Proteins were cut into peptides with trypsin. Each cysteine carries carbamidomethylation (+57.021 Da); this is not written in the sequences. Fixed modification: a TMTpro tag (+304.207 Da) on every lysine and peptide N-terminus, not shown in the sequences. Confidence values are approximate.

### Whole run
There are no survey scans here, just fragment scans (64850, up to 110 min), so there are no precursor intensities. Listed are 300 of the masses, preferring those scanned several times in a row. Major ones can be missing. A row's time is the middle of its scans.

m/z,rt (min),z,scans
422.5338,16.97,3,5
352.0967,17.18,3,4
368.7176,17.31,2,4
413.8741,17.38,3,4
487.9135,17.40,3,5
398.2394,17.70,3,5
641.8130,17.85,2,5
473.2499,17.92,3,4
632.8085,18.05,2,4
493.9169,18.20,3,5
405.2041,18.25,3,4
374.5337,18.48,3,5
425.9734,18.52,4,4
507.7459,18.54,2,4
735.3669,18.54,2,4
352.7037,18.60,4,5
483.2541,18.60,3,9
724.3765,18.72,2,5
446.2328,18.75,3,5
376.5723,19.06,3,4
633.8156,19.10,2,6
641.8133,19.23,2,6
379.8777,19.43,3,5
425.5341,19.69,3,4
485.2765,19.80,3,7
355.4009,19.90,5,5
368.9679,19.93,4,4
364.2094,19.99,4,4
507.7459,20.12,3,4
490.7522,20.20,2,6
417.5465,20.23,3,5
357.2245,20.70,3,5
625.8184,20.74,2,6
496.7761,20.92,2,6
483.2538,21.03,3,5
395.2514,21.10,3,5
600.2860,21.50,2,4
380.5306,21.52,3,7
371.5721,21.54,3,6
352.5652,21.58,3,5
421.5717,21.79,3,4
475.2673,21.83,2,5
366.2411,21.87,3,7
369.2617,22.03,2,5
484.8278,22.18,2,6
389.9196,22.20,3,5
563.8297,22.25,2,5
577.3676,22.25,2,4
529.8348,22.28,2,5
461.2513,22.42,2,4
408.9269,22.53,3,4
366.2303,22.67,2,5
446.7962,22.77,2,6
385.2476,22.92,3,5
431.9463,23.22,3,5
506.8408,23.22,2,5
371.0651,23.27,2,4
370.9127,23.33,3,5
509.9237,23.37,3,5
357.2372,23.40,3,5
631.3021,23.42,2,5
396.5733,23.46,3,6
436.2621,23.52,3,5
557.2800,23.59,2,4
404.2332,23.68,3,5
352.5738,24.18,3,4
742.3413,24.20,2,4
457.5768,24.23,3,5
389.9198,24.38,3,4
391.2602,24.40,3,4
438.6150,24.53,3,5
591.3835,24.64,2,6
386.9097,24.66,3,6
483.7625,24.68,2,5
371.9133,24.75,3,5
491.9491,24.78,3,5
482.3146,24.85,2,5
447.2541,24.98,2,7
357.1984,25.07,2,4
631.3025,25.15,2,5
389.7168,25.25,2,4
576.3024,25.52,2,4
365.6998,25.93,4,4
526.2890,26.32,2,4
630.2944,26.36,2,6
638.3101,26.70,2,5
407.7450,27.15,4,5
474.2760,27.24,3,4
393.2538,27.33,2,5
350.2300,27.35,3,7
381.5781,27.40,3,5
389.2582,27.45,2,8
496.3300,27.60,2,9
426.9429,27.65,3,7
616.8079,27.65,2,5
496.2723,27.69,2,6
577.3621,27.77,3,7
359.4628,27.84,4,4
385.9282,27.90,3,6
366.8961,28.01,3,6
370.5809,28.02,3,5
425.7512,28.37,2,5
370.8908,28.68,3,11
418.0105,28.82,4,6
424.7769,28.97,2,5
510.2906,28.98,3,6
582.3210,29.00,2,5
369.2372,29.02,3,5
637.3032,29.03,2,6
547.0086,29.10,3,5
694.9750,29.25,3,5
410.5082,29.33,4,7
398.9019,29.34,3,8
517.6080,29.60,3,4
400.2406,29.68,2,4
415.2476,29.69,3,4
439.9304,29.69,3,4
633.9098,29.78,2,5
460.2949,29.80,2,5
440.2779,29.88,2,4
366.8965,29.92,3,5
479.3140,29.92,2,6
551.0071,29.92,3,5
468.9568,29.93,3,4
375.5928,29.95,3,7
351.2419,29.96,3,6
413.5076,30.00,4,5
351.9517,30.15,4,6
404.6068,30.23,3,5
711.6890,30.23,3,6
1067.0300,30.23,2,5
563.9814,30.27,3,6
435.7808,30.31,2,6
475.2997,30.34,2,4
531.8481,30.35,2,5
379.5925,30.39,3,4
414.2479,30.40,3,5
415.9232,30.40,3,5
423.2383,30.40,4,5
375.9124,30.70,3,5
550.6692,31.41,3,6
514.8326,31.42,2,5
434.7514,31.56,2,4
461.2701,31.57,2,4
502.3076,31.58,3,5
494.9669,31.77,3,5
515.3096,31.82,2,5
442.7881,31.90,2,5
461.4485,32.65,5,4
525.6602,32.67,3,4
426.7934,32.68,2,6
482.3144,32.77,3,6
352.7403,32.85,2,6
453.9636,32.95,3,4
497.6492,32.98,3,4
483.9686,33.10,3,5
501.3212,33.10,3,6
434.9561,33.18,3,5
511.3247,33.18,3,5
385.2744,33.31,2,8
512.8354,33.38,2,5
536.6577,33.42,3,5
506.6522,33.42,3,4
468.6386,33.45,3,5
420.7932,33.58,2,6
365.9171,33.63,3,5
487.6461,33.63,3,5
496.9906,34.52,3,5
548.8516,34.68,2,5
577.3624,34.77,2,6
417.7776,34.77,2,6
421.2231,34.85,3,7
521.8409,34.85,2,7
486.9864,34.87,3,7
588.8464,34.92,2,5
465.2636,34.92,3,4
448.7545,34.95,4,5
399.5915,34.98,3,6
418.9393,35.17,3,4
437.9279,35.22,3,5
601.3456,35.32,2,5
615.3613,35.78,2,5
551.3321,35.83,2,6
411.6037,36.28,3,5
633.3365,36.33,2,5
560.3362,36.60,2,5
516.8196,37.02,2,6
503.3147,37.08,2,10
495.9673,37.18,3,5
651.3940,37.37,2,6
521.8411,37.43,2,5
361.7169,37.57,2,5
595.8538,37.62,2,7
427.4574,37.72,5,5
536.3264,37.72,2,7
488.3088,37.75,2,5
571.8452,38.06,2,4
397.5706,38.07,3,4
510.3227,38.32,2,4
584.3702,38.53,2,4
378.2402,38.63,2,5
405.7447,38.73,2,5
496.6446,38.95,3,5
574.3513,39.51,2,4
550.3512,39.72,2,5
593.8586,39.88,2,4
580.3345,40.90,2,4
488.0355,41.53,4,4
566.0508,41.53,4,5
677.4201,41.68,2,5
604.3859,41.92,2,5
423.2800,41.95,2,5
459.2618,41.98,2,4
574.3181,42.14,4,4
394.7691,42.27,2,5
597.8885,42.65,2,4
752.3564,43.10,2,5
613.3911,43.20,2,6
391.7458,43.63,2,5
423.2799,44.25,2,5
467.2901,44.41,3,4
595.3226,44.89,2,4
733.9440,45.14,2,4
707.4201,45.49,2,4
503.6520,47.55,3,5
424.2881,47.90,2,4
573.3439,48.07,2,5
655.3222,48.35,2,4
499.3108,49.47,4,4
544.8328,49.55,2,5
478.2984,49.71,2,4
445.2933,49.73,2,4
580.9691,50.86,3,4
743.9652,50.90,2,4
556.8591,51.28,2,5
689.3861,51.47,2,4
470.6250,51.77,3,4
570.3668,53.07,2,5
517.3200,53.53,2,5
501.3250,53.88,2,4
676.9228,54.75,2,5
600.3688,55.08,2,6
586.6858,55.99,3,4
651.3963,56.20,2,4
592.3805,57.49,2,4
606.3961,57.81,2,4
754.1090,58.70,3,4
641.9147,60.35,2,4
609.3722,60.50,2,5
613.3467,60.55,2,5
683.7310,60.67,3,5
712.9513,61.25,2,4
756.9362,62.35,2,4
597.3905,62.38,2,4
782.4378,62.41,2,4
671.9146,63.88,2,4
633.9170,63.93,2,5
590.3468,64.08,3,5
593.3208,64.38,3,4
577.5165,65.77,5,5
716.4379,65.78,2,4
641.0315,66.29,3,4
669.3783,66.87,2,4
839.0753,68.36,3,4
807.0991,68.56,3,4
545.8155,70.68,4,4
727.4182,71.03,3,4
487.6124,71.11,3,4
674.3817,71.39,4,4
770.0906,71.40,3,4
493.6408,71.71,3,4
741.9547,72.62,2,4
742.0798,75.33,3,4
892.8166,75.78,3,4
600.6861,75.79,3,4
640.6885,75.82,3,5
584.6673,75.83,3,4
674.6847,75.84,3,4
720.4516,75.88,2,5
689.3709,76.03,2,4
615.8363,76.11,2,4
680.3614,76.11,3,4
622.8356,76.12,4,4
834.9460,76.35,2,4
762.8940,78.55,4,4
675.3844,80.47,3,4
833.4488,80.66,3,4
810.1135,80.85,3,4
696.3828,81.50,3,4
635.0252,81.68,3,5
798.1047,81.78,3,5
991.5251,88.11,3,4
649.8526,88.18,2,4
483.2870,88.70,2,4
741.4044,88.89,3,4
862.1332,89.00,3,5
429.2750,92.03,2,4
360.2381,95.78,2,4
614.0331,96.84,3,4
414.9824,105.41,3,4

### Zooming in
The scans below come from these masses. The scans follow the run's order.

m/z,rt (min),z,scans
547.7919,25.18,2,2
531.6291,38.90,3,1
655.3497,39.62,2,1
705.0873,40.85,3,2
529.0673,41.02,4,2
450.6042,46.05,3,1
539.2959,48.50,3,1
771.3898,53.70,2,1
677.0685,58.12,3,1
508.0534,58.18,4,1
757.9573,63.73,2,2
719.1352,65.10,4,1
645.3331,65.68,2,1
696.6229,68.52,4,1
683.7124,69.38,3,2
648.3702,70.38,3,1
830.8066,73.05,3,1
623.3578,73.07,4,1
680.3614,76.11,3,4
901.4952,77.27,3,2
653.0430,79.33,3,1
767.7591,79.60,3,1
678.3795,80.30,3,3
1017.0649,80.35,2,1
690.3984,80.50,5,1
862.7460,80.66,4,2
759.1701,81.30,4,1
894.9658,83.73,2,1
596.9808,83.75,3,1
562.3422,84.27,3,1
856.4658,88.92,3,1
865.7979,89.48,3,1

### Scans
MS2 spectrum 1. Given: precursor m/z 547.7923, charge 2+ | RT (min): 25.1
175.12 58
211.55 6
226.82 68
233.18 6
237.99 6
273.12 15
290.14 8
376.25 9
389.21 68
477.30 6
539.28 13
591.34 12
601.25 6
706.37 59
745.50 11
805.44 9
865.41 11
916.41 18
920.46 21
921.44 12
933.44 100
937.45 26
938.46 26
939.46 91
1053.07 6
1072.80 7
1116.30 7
Best hit: ATNDVDR
Confidence: very high, 99%
Ions assigned: 175.12 (y1+), 273.12 (y2-NH3+), 290.14 (y2+), 376.25 (b1+), 389.21 (y3+), 477.30 (b2+), 539.28 (p-NH3++), 591.34 (b3+), 601.25 (y5-NH3+), 706.37 (b4+), 805.44 (b5+), 920.46 (b6+)

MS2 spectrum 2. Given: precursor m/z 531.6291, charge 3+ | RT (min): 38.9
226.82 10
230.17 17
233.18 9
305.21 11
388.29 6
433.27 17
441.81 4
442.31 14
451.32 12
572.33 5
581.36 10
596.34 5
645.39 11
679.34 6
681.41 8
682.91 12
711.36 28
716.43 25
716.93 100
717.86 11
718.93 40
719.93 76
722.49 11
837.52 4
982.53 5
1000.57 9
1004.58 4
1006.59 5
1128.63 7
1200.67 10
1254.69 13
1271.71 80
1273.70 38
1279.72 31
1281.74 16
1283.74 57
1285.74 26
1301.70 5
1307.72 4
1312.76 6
Best hit: MNEYSGKR
Confidence: low, 60%
Other possibilities: something unlisted [low, 40%]
Ions assigned: 305.21 (whole tag), 679.34 (b3+)

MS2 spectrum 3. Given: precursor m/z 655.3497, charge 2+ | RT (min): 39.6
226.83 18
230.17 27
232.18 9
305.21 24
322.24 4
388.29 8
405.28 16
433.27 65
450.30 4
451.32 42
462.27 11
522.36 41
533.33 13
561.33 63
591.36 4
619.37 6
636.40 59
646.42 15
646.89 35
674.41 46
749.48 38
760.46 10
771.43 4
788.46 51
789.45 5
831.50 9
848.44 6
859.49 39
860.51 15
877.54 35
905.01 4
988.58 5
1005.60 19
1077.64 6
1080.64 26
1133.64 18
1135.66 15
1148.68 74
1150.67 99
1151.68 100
Best hit: EVAEDSSLR
Confidence: high, 90%
Ions assigned: 305.21 (whole tag), 462.27 (y4+), 533.33 (b2+), 848.44 (b5+)

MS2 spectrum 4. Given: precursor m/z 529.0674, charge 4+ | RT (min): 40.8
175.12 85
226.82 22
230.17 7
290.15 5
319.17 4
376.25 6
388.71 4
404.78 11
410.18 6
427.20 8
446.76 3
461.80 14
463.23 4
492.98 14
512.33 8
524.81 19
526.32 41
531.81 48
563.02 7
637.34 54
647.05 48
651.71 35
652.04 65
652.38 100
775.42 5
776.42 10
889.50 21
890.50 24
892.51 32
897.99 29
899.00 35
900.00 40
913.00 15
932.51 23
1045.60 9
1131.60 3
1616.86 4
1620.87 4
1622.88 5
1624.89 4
Best hit: AKNEIGVRPLHDR
Confidence: very high, 99%
Ions assigned: 175.12 (y1+), 290.15 (y2+), 319.17 (y5++), 376.25 (b1+), 388.71 (y6-NH3++), 404.78 (b2++), 410.18 (y3-NH3+), 427.20 (y3+), 446.76 (y7++), 461.80 (b3++), 463.23 (int. PLHD), 492.98 (b8+++), 524.81 (p-NH3++++), 526.32 (b4++), 531.81 (y9++), 563.02 (b10+++), 637.34 (y5+), 647.05 (b12+++), 776.42 (y6-NH3+), 892.51 (y7+), 932.51 (y8-NH3+), 1045.60 (y9-NH3+)

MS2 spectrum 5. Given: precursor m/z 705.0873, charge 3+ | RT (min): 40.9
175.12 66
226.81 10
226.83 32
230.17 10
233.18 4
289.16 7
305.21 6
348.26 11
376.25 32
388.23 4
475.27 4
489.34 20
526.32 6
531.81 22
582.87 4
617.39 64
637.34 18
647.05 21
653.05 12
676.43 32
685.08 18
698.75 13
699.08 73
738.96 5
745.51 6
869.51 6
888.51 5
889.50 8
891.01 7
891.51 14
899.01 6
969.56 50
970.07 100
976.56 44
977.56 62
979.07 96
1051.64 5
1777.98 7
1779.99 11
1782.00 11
The same neutral mass as scan 4, at another charge and at about the same time. Recurring here: scan 4's b1+, b4++, y1+, y5+ and y9++.
Best hit: AKNEIGVRPLHDR
Confidence: high, 90%
Ions assigned: 175.12 (y1+), 305.21 (whole tag), 348.26 (a1+), 376.25 (b1+), 475.27 (y8++), 526.32 (b4++), 531.81 (y9++), 582.87 (b5++), 637.34 (y5+), 699.08 (p-H2O+++), 738.96 (b8++), 869.51 (y12++), 970.07 (b12++), 1051.64 (b4+)

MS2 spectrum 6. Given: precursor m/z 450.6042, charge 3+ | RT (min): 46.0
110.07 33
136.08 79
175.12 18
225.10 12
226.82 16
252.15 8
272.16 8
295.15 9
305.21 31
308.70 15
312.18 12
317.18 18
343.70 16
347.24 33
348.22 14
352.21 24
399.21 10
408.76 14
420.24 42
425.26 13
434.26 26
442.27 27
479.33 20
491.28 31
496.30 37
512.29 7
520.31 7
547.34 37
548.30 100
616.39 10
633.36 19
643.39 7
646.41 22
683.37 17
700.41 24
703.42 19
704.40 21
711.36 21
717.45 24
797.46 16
Best hit: ELVAHALHR
Confidence: very high, 99%
Ions assigned: 110.07 (immonium H), 175.12 (y1+), 295.15 (y2-NH3+), 305.21 (whole tag), 312.18 (y2+), 317.18 (y5++), 425.26 (y3+), 434.26 (b1+), 496.30 (y4+), 547.34 (b2+), 633.36 (y5+), 646.41 (b3+), 704.40 (y6+), 717.45 (b4+)

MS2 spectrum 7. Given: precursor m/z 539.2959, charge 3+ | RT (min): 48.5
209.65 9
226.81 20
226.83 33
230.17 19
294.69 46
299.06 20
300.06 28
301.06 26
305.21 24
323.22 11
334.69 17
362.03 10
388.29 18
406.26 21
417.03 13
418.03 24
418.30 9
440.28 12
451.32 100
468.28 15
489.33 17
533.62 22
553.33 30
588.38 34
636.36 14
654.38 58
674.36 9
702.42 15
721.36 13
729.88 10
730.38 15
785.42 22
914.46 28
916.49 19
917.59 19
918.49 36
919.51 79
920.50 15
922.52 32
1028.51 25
Best hit: TFTMENHK
Confidence: very high, 99%
Ions assigned: 294.69 (y2++), 305.21 (whole tag), 406.26 (b1+), 451.32 (y1+), 533.62 (p-NH3+++), 553.33 (b2+), 588.38 (y2+), 636.36 (b3-H2O+), 654.38 (b3+), 702.42 (y3+), 785.42 (b4+), 914.46 (b5+), 1028.51 (b6+)

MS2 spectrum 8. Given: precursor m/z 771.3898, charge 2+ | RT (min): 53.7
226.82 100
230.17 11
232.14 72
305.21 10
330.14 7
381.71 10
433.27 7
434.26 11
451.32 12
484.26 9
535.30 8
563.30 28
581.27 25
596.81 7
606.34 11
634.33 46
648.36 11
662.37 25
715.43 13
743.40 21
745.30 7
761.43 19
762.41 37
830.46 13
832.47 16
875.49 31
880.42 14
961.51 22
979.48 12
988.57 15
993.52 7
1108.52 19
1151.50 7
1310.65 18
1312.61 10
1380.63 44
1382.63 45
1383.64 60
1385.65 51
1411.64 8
Best hit: EEVVAEYADGR
Confidence: very high, 99%
Ions assigned: 232.14 (y2+), 305.21 (whole tag), 330.14 (y3-NH3+), 434.26 (b1+), 535.30 (a2+), 563.30 (b2+), 581.27 (y5+), 662.37 (b3+), 761.43 (b4+), 832.47 (b5+), 880.42 (y8+), 961.51 (b6+), 979.48 (y9+), 1108.52 (y10+), 1310.65 (b9+)

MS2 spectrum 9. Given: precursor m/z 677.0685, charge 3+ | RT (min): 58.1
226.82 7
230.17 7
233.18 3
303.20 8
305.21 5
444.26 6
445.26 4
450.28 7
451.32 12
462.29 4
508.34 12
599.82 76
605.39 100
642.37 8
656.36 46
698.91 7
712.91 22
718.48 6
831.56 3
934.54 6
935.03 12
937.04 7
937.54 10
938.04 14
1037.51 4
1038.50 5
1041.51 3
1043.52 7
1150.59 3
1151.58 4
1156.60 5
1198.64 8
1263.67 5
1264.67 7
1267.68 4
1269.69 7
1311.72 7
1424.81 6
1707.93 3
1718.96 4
Best hit: KGECDLIPGK
Confidence: very high, 99%
Ions assigned: 303.20 (y3++), 305.21 (whole tag), 451.32 (y1+), 462.29 (b3++), 508.34 (y2+), 599.82 (b5++), 605.39 (y3+), 656.36 (b6++), 712.91 (b7++), 718.48 (y4+), 831.56 (y5+), 1198.64 (b5+), 1311.72 (b6+), 1424.81 (b7+)

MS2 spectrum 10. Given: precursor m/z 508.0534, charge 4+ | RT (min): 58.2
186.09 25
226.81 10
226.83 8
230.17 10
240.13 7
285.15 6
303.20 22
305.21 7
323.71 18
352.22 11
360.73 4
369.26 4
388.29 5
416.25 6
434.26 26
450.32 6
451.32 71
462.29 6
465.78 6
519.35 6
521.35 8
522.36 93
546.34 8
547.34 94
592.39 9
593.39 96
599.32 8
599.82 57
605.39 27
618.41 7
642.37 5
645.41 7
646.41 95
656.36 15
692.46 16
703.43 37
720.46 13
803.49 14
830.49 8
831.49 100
Same neutral mass as scan 9, in a different charge state and at about the same time. Shared peaks include scan 9's b3++, b5++, b6++, y1+, y3+ and y3++.
Best hit: KGECDLIPGK
Confidence: very high, 99%
Ions assigned: 303.20 (y3++), 305.21 (whole tag), 369.26 (b1++), 451.32 (y1+), 462.29 (b3++), 599.82 (b5++), 605.39 (y3+), 656.36 (b6++)
Further peaks fit a co-eluting peptide: ELVGQVAAK, charge 3, m/z 508.32; its peaks: 522.36 (y2+), 547.34 (b2+), 593.39 (y3+), 646.41 (b3+), 692.46 (y4+), 703.43 (b4+), 831.49 (b5+)

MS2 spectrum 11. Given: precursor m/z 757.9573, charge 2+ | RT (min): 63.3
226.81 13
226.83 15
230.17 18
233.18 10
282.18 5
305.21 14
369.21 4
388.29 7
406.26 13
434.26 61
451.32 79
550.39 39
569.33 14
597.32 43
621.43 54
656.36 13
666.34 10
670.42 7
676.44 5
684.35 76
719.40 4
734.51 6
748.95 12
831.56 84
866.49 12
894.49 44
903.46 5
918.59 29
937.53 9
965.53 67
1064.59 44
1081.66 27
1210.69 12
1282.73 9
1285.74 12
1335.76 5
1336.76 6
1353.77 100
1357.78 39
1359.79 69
Best hit: EYSPLAVK
Confidence: very high, 99%
Ions assigned: 282.18 (int. PLA), 305.21 (whole tag), 369.21 (int. SPLA), 406.26 (a1+), 434.26 (b1+), 451.32 (y1+), 550.39 (y2+), 569.33 (a2+), 597.32 (b2+), 621.43 (y3+), 656.36 (a3+), 666.34 (b3-H2O+), 684.35 (b3+), 734.51 (y4+), 748.95 (p-H2O++), 831.56 (y5+), 866.49 (a5+), 894.49 (b5+), 918.59 (y6+), 937.53 (a6+), 965.53 (b6+), 1064.59 (b7+), 1081.66 (y7+)

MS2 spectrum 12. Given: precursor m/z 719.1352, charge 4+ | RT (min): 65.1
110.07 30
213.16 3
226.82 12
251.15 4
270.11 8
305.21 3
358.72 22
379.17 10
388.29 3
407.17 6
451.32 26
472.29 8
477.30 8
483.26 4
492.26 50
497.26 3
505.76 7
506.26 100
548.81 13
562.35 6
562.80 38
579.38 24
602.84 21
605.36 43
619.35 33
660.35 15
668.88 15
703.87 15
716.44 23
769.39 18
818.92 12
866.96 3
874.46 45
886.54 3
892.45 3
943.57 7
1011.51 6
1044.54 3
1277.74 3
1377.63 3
Best hit: TAQPGDHILVMSN(deam)GGFGGIHQK
Confidence: very high, 98%
Ions assigned: 110.07 (immonium H), 213.16 (int. LV), 251.15 (int. HI), 270.11 (int. PGD), 305.21 (whole tag), 358.72 (y3++), 407.17 (int. PGDH), 451.32 (y1+), 472.29 (y6++), 477.30 (b2+), 497.26 (b7-H2O++), 506.26 (b7++), 562.35 (y2-NH3+), 562.80 (b8++), 579.38 (y2+), 602.84 (y9++), 605.36 (b3+), 619.35 (b9++), 660.35 (y10++), 668.88 (b10++), 703.87 (y11++), 716.44 (y3+), 769.39 (y12++), 818.92 (y13++), 866.96 (y14-NH3++), 874.46 (b6+), 886.54 (y5+), 892.45 (b15++), 943.57 (y6+), 1011.51 (b7+)

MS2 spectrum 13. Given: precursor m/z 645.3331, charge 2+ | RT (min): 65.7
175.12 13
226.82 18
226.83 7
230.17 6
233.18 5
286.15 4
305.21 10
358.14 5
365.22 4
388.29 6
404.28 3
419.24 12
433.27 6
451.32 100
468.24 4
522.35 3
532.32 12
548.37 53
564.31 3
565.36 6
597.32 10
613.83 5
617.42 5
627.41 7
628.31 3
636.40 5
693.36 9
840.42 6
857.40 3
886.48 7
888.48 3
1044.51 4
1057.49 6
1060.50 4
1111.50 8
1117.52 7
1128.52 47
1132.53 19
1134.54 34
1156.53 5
Best hit: QMQ(deam)FFGAR
Confidence: moderate, 80%
Other possibilities: something unlisted [very low, 20%]
Ions assigned: 175.12 (y1+), 286.15 (y3-NH3+), 305.21 (whole tag), 433.27 (b1+), 564.31 (b2+), 597.32 (y5+), 693.36 (b3+), 840.42 (b4+), 857.40 (y7+), 1044.51 (b6+)

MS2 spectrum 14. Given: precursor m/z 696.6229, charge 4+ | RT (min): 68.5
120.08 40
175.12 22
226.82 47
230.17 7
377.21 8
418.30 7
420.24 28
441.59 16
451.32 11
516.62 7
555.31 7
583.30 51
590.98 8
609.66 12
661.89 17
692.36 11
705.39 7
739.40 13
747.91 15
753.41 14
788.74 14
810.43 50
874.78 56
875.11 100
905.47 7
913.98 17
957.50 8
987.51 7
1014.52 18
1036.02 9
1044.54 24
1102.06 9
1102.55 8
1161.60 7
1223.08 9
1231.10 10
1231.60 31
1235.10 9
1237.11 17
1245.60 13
Best hit: DYLGGFGFQGDKVTEETRR
Confidence: very high, 99%
Ions assigned: 120.08 (immonium F), 175.12 (y1+), 420.24 (b1+), 441.59 (y8+++), 555.31 (a2+), 583.30 (b2+), 609.66 (y13+++), 661.89 (y8++), 692.36 (p-NH3++++), 739.40 (y10-NH3++), 747.91 (y10++), 753.41 (b4+), 788.74 (y18+++), 810.43 (b5+), 905.47 (y13-NH3++), 913.98 (y13++), 957.50 (b6+), 987.51 (y14++), 1014.52 (b7+), 1036.02 (y16-NH3++), 1044.54 (y16++), 1161.60 (b8+)

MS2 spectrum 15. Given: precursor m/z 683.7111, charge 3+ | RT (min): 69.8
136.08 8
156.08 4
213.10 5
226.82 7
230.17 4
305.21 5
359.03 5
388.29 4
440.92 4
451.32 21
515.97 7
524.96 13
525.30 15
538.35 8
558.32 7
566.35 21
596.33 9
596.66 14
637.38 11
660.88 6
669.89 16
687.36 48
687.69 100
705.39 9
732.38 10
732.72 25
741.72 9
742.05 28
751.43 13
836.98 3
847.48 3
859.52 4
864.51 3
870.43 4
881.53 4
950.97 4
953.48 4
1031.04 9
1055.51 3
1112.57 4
Best hit: M(ox)AFAEQGITELSK
Confidence: high, 90%
Ions assigned: 305.21 (whole tag), 451.32 (y1+), 538.35 (y2+), 870.43 (b5+), 881.53 (y5+), 1055.51 (b7+)

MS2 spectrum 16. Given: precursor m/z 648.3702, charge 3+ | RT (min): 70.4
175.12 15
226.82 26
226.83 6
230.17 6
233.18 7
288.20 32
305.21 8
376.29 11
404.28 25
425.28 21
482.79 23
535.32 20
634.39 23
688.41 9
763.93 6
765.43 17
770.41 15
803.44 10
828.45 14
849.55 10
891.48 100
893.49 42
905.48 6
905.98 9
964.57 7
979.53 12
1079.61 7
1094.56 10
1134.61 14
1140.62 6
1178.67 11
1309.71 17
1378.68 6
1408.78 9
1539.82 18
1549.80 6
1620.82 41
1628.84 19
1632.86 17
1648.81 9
Best hit: VMVMVDDKELR
Confidence: very high, 99%
Ions assigned: 175.12 (y1+), 288.20 (y2+), 305.21 (whole tag), 376.29 (a1+), 404.28 (b1+), 425.28 (y4++), 482.79 (y5++), 535.32 (b2+), 634.39 (b3+), 763.93 (b8++), 765.43 (b4+), 770.41 (y10++), 828.45 (b9++), 849.55 (y4+), 964.57 (y5+), 979.53 (b6+), 1079.61 (y6+), 1094.56 (b7+), 1178.67 (y7+), 1309.71 (y8+), 1408.78 (y9+), 1539.82 (y10+)

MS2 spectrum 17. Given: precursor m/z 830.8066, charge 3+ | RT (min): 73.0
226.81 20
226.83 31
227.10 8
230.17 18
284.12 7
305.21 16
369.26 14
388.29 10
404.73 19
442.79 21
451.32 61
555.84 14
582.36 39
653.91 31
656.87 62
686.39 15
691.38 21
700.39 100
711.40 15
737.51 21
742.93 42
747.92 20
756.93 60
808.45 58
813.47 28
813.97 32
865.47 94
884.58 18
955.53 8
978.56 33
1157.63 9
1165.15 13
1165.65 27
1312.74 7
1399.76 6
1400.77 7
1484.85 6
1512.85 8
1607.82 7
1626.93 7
Best hit: KFPESDSILGPEMK
Confidence: very high, 99%
Ions assigned: 227.10 (int. PE), 284.12 (int. GPE), 305.21 (whole tag), 369.26 (b1++), 404.73 (y4++), 442.79 (b2++), 451.32 (y1+), 555.84 (b4++), 582.36 (y2+), 656.87 (b6++), 691.38 (b7-H2O++), 700.39 (b7++), 711.40 (y3+), 737.51 (b1+), 747.92 (b8-H2O++), 756.93 (b8++), 808.45 (y4+), 813.47 (b9++), 813.97 (b9++ isotope), 865.47 (y5+), 884.58 (b2+), 978.56 (y6+), 1312.74 (b6+), 1399.76 (b7+), 1484.85 (a8+), 1512.85 (b8+)

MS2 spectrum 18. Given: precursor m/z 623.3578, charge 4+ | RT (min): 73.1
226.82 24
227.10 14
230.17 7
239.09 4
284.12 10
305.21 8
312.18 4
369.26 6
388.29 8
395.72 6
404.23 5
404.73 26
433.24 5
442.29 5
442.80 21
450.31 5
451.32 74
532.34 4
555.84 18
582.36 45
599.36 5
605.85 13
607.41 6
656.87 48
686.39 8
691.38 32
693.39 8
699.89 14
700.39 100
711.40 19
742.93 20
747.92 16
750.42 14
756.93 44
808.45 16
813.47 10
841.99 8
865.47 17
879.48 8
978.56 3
Same neutral mass as scan 17, in a different charge state and at about the same time. Shared peaks include scan 17's b9++, y1+, y2+, y3+, y4+, y4++, y5+ and y6+.
Best hit: KFPESDSILGPEMK
Confidence: very high, 99%
Ions assigned: 227.10 (int. PE), 284.12 (int. GPE), 305.21 (whole tag), 369.26 (b1++), 395.72 (y4-H2O++), 404.73 (y4++), 433.24 (y5++), 442.80 (b2++), 451.32 (y1+), 555.84 (b4++), 582.36 (y2+), 599.36 (b5++), 656.87 (b6++), 691.38 (b7-H2O++), 693.39 (y3-H2O+), 700.39 (b7++), 711.40 (y3+), 747.92 (b8-H2O++), 756.93 (b8++), 808.45 (y4+), 813.47 (b9++), 841.99 (b10++), 865.47 (y5+), 978.56 (y6+)

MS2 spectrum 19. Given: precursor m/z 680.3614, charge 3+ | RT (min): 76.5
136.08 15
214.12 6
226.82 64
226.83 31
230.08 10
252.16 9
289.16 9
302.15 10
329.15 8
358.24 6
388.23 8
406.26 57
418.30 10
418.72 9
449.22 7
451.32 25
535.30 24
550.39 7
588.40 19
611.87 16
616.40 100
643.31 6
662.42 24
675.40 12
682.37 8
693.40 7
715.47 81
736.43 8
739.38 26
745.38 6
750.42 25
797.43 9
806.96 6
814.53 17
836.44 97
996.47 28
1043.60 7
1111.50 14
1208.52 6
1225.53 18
Best hit: TPIVVNDCPGFFVNR
Confidence: very high, 99%
Ions assigned: 214.12 (int. VN), 230.08 (int. ND), 289.16 (y2+), 302.15 (int. PGF), 329.15 (int. VND), 388.23 (y3+), 406.26 (b1+), 418.72 (y7++), 449.22 (int. PGFF), 535.30 (y4+), 588.40 (a3+), 616.40 (b3+), 682.37 (y5+), 715.47 (b4+), 739.38 (y6+), 814.53 (b5+), 836.44 (y7+), 996.47 (y8+), 1043.60 (b7+), 1111.50 (y9+), 1208.52 (y10-NH3+), 1225.53 (y10+)

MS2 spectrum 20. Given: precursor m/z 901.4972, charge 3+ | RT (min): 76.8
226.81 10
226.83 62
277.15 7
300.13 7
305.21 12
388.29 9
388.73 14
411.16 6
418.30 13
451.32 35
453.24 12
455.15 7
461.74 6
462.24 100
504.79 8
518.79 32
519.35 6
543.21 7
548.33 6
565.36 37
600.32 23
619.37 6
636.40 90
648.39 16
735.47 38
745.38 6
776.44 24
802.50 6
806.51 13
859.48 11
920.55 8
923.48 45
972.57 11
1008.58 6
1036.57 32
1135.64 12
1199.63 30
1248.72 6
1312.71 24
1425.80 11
Best hit: LTEQM(ox)IYLLDQNNAVANK
Confidence: very high, 99%
Ions assigned: 277.15 (int. IY), 300.13 (int. NNA), 305.21 (whole tag), 418.30 (b1+), 451.32 (y1+), 519.35 (b2+), 548.33 (y2-NH3+), 565.36 (y2+), 619.37 (y3-NH3+), 636.40 (y3+), 648.39 (b3+), 735.47 (y4+), 776.44 (b4+), 806.51 (y5+), 859.48 (b5-CH4SO+), 920.55 (y6+), 923.48 (b5+), 972.57 (b6-CH4SO+), 1036.57 (b6+), 1135.64 (b7-CH4SO+), 1199.63 (b7+), 1312.71 (b8+), 1425.80 (b9+)

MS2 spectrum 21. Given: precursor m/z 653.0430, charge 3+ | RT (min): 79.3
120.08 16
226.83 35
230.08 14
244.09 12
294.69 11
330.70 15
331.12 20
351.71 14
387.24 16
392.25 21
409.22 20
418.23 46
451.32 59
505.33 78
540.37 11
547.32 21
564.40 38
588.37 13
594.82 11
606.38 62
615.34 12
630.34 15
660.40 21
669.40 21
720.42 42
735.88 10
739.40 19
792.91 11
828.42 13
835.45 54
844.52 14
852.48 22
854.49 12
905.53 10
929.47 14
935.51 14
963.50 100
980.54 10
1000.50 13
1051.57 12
Best hit: NQLLALAAENPELTR
Confidence: moderate, 75%
Other possibilities: M(ox)SSLLISPEDLK [very low, 15%]
Ions assigned, assuming the first: 547.32 (b2+), 615.34 (y5+), 660.40 (b3+), 844.52 (b5+), 929.47 (y8+), 1000.50 (y9+)

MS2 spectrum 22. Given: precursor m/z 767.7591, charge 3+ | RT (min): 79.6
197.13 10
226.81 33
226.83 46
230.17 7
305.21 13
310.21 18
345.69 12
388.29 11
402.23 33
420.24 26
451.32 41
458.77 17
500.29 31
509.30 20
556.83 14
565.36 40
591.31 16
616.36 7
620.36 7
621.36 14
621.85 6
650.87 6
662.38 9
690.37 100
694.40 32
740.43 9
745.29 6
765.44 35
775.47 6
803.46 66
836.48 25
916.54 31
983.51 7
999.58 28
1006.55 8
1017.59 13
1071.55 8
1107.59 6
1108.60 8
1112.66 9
Best hit: N(deam)GGGVILTITSM(ox)AAENK
Confidence: very high, 99%
Ions assigned: 305.21 (whole tag), 420.24 (b1+), 451.32 (y1+), 565.36 (y2+), 591.31 (b4+), 662.38 (a5+), 690.37 (b5+), 694.40 (y3+), 765.44 (y4+), 775.47 (a6+), 803.46 (b6+), 836.48 (y5+), 916.54 (b7+), 983.51 (y6+), 999.58 (b8-H2O+), 1006.55 (y7-CH4SO+), 1017.59 (b8+), 1107.59 (y8-CH4SO+), 1108.60 (y8-CH4SO+ isotope), 1112.66 (b9-H2O+)

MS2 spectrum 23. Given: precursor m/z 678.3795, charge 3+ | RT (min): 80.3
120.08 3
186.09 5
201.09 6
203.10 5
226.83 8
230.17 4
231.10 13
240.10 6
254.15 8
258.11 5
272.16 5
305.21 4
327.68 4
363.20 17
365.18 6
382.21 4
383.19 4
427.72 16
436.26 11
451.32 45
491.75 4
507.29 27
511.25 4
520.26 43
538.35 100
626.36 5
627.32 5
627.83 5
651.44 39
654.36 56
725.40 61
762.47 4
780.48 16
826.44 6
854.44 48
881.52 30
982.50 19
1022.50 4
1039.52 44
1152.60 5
Against scan 15, the neutral mass is about 15.99 Da lighter. Shared peaks include scan 15's y1+, y2+ and y5+. Moved by the same mass: scan 15's b5+ to 854.44, b7+ to 1039.52.
Best hit: MAFAEQGITELSK
Confidence: very high, 99%
Ions assigned: 120.08 (immonium F), 186.09 (int. QG), 201.09 (int. AE), 203.10 (int. TE-CO), 231.10 (int. TE), 240.10 (int. EQ-H2O), 254.15 (int. GIT-H2O), 258.11 (int. EQ), 272.16 (int. GIT), 305.21 (whole tag), 436.26 (b1+), 451.32 (y1+), 507.29 (b2+), 538.35 (y2+), 626.36 (a3+), 651.44 (y3+), 654.36 (b3+), 725.40 (b4+), 762.47 (y4-H2O+), 780.48 (y4+), 826.44 (a5+), 854.44 (b5+), 881.52 (y5+), 982.50 (b6+), 1022.50 (b7-NH3+), 1039.52 (b7+), 1152.60 (b8+)

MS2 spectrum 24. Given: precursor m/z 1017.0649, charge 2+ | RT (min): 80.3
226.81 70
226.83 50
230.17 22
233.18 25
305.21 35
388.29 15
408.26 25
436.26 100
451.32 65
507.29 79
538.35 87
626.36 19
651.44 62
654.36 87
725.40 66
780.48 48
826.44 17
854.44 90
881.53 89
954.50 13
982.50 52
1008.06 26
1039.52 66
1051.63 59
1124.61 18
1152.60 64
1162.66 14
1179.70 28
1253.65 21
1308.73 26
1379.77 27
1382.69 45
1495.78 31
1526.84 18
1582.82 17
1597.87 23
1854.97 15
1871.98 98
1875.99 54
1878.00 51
Same neutral mass as scan 23, at another charge and at about the same time. The peaks in common include scan 23's b6+, b7+, b8+, y1+, y2+, y3+, y4+ and y5+.
Best hit: MAFAEQGITELSK
Confidence: very high, 99%
Ions assigned: 305.21 (whole tag), 408.26 (a1+), 436.26 (b1+), 451.32 (y1+), 507.29 (b2+), 538.35 (y2+), 626.36 (a3+), 651.44 (y3+), 654.36 (b3+), 725.40 (b4+), 780.48 (y4+), 826.44 (a5+), 854.44 (b5+), 881.53 (y5+), 954.50 (a6+), 982.50 (b6+), 1008.06 (p-H2O++), 1039.52 (b7+), 1051.63 (y7+), 1124.61 (a8+), 1152.60 (b8+), 1162.66 (y8-NH3+), 1179.70 (y8+), 1253.65 (b9+), 1308.73 (y9+), 1379.77 (y10+), 1382.69 (b10+), 1495.78 (b11+), 1526.84 (y11+), 1582.82 (b12+), 1597.87 (y12+)

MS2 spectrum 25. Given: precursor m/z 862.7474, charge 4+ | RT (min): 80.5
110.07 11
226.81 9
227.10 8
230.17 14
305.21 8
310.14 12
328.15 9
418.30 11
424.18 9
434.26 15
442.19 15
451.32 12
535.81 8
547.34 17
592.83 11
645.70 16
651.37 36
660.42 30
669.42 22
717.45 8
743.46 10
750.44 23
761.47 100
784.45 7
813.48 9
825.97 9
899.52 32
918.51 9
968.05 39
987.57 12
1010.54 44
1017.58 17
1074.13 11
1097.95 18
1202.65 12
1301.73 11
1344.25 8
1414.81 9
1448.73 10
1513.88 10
Best hit: EILTPETNVLVHANLGKPEDFAK
Confidence: very high, 99%
Ions assigned: 110.07 (immonium H), 227.10 (int. PE), 305.21 (whole tag), 310.14 (int. TPE-H2O), 328.15 (int. TPE), 434.26 (b1+), 442.19 (int. PETN), 451.32 (y1+), 547.34 (b2+), 645.70 (y12+++), 660.42 (b3+), 669.42 (y3+), 717.45 (int. NLGK), 743.46 (b4-H2O+), 750.44 (y8++), 761.47 (b4+), 784.45 (y4+), 813.48 (b17+++), 825.97 (b12++), 899.52 (y11++), 918.51 (b14++), 968.05 (y12++), 987.57 (b6+), 1010.54 (y6+), 1017.58 (y13++), 1074.13 (y14++), 1202.65 (b8+), 1301.73 (b9+), 1344.25 (y19++), 1414.81 (b10+), 1513.88 (b11+)

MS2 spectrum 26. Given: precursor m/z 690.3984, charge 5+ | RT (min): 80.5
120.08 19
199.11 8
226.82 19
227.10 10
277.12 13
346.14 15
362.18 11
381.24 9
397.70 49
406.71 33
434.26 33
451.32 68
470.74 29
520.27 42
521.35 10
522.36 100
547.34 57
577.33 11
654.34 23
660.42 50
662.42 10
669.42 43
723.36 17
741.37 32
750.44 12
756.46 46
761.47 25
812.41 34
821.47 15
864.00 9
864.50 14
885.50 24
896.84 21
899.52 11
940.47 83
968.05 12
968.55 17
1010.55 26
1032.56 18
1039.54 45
Same neutral mass as scan 25, in a different charge state and at about the same time. Recurring here: scan 25's b3+, b4+, y1+, y3+, y6+, y8++, y11++ and y12++.
Best hit: EILTPETNVLVHANLGKPEDFAK
Confidence: very high, 99%
Ions assigned: 120.08 (immonium F), 199.11 (int. TP), 227.10 (int. PE), 434.26 (b1+), 451.32 (y1+), 522.36 (y2+), 547.34 (b2+), 660.42 (b3+), 669.42 (y3+), 750.44 (y8++), 761.47 (b4+), 864.00 (y10++), 864.50 (y10++ isotope), 899.52 (y11++), 968.05 (y12++), 968.55 (y12++ isotope), 1010.55 (y6+)
Further peaks fit a co-eluting peptide: YADSAQVFESFAK, charge 3, m/z 691.04; its peaks: 654.34 (b3+), 741.37 (b4+), 756.46 (y4+), 812.41 (b5+), 885.50 (y5+), 940.47 (b6+), 1032.56 (y6+), 1039.54 (b7+)

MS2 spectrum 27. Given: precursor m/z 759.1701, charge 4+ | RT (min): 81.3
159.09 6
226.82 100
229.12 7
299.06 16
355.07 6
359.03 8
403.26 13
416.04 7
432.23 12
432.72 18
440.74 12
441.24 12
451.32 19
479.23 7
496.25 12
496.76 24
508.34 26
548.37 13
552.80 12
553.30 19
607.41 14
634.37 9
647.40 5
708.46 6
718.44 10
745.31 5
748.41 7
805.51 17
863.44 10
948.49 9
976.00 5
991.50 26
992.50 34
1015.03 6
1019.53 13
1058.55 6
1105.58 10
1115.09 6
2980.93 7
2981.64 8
Best hit: LGTAEGDAWN(deam)KDTFIPTVGK
Confidence: moderate, 80%
Other possibilities: something unlisted [very low, 20%]
Ions assigned: 159.09 (immonium W), 403.26 (y5++), 451.32 (y1+), 508.34 (y2+), 548.37 (a3+), 607.41 (y3+), 647.40 (b4+), 708.46 (y4+), 805.51 (y5+), 948.49 (b7+), 976.00 (b13-H2O++), 1019.53 (b8+), 1058.55 (b14++), 1115.09 (b15++)

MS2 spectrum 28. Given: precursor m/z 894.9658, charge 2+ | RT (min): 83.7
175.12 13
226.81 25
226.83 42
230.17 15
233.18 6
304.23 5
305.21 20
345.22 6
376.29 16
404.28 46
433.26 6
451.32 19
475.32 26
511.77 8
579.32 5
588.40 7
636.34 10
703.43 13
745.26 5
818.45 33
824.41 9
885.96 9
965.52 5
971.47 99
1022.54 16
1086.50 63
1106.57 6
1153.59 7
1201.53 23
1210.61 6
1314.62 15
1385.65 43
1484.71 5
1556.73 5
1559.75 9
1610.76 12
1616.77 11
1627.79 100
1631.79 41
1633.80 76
Best hit: VALDDFGMGYAGLR
Confidence: very high, 99%
Ions assigned: 175.12 (y1+), 305.21 (whole tag), 345.22 (y3+), 376.29 (a1+), 404.28 (b1+), 475.32 (b2+), 579.32 (y5+), 588.40 (b3+), 636.34 (y6+), 703.43 (b4+), 818.45 (b5+), 824.41 (y8+), 885.96 (p-H2O++), 965.52 (b6+), 971.47 (y9+), 1022.54 (b7+), 1086.50 (y10+), 1153.59 (b8+), 1201.53 (y11+), 1210.61 (b9+), 1314.62 (y12+), 1385.65 (y13+)

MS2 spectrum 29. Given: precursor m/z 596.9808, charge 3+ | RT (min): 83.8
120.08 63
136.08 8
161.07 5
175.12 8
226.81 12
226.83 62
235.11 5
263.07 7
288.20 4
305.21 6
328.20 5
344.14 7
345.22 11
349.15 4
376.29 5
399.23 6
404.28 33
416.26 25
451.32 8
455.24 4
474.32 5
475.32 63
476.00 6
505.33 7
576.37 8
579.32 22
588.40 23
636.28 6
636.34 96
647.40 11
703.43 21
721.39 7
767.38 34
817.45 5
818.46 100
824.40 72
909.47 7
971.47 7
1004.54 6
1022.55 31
Same neutral mass as scan 28, at another charge and at about the same time. Recurring here: that scan's b5+, b7+, y1+, y3+, y5+, y6+, y8+ and y9+.
Best hit: VALDDFGMGYAGLR
Confidence: very high, 99%
Ions assigned: 120.08 (immonium F), 136.08 (immonium Y), 175.12 (y1+), 235.11 (int. YA), 288.20 (y2+), 305.21 (whole tag), 328.20 (y3-NH3+), 344.14 (int. LDD), 345.22 (y3+), 349.15 (int. GYAG), 376.29 (a1+), 399.23 (y4-NH3+), 404.28 (b1+), 416.26 (y4+), 475.32 (b2+), 579.32 (y5+), 588.40 (b3+), 636.34 (y6+), 703.43 (b4+), 767.38 (y7+), 818.46 (b5+), 824.40 (y8+), 971.47 (y9+), 1004.54 (b7-H2O+), 1022.55 (b7+)

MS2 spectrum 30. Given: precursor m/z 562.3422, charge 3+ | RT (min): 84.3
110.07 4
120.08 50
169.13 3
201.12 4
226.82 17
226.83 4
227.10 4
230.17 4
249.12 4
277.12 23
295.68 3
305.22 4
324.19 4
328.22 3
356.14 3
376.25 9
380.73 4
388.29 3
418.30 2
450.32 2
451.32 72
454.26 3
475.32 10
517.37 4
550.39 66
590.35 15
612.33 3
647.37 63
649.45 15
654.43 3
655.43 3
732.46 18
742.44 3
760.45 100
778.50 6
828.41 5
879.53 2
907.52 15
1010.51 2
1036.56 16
Best hit: AVN(deam)GLFEVVK
Confidence: very high, 99%
Ions assigned: 120.08 (immonium F), 249.12 (int. FE-CO), 277.12 (int. FE), 305.22 (whole tag), 376.25 (b1+), 451.32 (y1+), 475.32 (b2+), 550.39 (y2+), 590.35 (b3+), 647.37 (b4+), 649.45 (y3+), 732.46 (a5+), 742.44 (b5-H2O+), 760.45 (b5+), 778.50 (y4+), 879.53 (a6+), 907.52 (b6+), 1036.56 (b7+)

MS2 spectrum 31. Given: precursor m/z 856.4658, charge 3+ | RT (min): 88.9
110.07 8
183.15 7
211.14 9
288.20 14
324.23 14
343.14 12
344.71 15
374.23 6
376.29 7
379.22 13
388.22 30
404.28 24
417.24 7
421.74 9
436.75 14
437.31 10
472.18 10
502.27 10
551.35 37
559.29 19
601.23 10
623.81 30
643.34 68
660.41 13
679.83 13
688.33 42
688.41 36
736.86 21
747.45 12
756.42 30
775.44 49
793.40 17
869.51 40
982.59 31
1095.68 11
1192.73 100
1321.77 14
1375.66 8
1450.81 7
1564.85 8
Best hit: VFHSPMNEEPLLLIPEELR
Confidence: very high, 99%
Ions assigned: 110.07 (immonium H), 183.15 (int. PL-CO), 211.14 (int. PL), 288.20 (y2+), 324.23 (int. PLL), 343.14 (int. PMN), 344.71 (b3++), 376.29 (a1+), 379.22 (b4-H2O++), 388.22 (b4++), 404.28 (b1+), 417.24 (y3+), 436.75 (b5++), 437.31 (int. PLLL), 472.18 (int. PMNE), 502.27 (b6++), 551.35 (b2+), 559.29 (b7++), 601.23 (int. PMNEE), 623.81 (b8++), 643.34 (y5+), 660.41 (a3+), 679.83 (b9-NH3++), 688.33 (b9++), 688.41 (b3+), 736.86 (b10++), 747.45 (a4+), 756.42 (y6+), 775.44 (b4+), 793.40 (b11++), 869.51 (y7+), 982.59 (y8+), 1095.68 (y9+), 1192.73 (y10+), 1321.77 (y11+), 1375.66 (b9+), 1450.81 (y12+), 1564.85 (y13+)

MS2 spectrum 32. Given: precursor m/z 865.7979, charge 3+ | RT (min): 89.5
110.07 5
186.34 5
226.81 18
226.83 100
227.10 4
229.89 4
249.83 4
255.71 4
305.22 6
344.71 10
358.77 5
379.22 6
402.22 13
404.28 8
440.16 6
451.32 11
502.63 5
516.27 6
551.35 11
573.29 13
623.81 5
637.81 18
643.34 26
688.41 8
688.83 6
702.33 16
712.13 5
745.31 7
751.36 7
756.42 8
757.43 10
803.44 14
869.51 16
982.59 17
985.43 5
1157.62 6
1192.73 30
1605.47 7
Compared with scan 31, this peptide measures about 28.00 Da heavier. The peaks in common include that scan's b2+, b3+, b3++, y5+, y6+, y7+, y8+ and y10+. Moved by the same mass, divided by the ion's charge: scan 31's b4+ to 803.44, b4++ to 402.22, b6++ to 516.27, b7++ to 573.29, b8++ to 637.81.
Best hit: VFHS(fo)PMNEEPLLLIPEELR
Confidence: high, 90%
Ions assigned: 110.07 (immonium H), 305.22 (whole tag), 344.71 (b3++), 402.22 (b4++), 404.28 (b1+), 516.27 (b6++), 551.35 (b2+), 573.29 (b7++), 637.81 (b8++), 643.34 (y5+), 688.41 (b3+), 702.33 (b9++), 756.42 (y6+), 803.44 (b4+), 869.51 (y7+), 982.59 (y8+), 1192.73 (y10+)

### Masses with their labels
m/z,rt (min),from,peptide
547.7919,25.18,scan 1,ATNDVDR
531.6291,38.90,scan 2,MNEYSGKR (uncertain)
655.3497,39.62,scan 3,EVAEDSSLR
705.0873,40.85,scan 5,AKNEIGVRPLHDR
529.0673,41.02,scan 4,AKNEIGVRPLHDR
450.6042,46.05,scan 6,ELVAHALHR
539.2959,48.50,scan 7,TFTMENHK
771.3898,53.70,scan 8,EEVVAEYADGR
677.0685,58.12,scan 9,KGECDLIPGK
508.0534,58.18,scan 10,KGECDLIPGK
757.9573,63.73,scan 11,EYSPLAVK
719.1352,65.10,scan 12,TAQPGDHILVMSN(deam)GGFGGIHQK
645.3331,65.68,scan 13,QMQ(deam)FFGAR (uncertain)
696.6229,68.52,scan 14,DYLGGFGFQGDKVTEETRR
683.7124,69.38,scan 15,M(ox)AFAEQGITELSK
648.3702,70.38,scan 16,VMVMVDDKELR
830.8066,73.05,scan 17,KFPESDSILGPEMK
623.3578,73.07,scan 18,KFPESDSILGPEMK
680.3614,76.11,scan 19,TPIVVNDCPGFFVNR
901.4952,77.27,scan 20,LTEQM(ox)IYLLDQNNAVANK
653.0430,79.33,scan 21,NQLLALAAENPELTR (uncertain)
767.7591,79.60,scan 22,N(deam)GGGVILTITSM(ox)AAENK
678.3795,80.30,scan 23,MAFAEQGITELSK
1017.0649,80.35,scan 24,MAFAEQGITELSK
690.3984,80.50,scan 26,EILTPETNVLVHANLGKPEDFAK
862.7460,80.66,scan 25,EILTPETNVLVHANLGKPEDFAK
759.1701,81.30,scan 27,LGTAEGDAWN(deam)KDTFIPTVGK (uncertain)
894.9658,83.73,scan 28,VALDDFGMGYAGLR
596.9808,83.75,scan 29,VALDDFGMGYAGLR
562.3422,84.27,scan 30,AVN(deam)GLFEVVK
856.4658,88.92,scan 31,VFHSPMNEEPLLLIPEELR
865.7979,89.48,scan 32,VFHS(fo)PMNEEPLLLIPEELR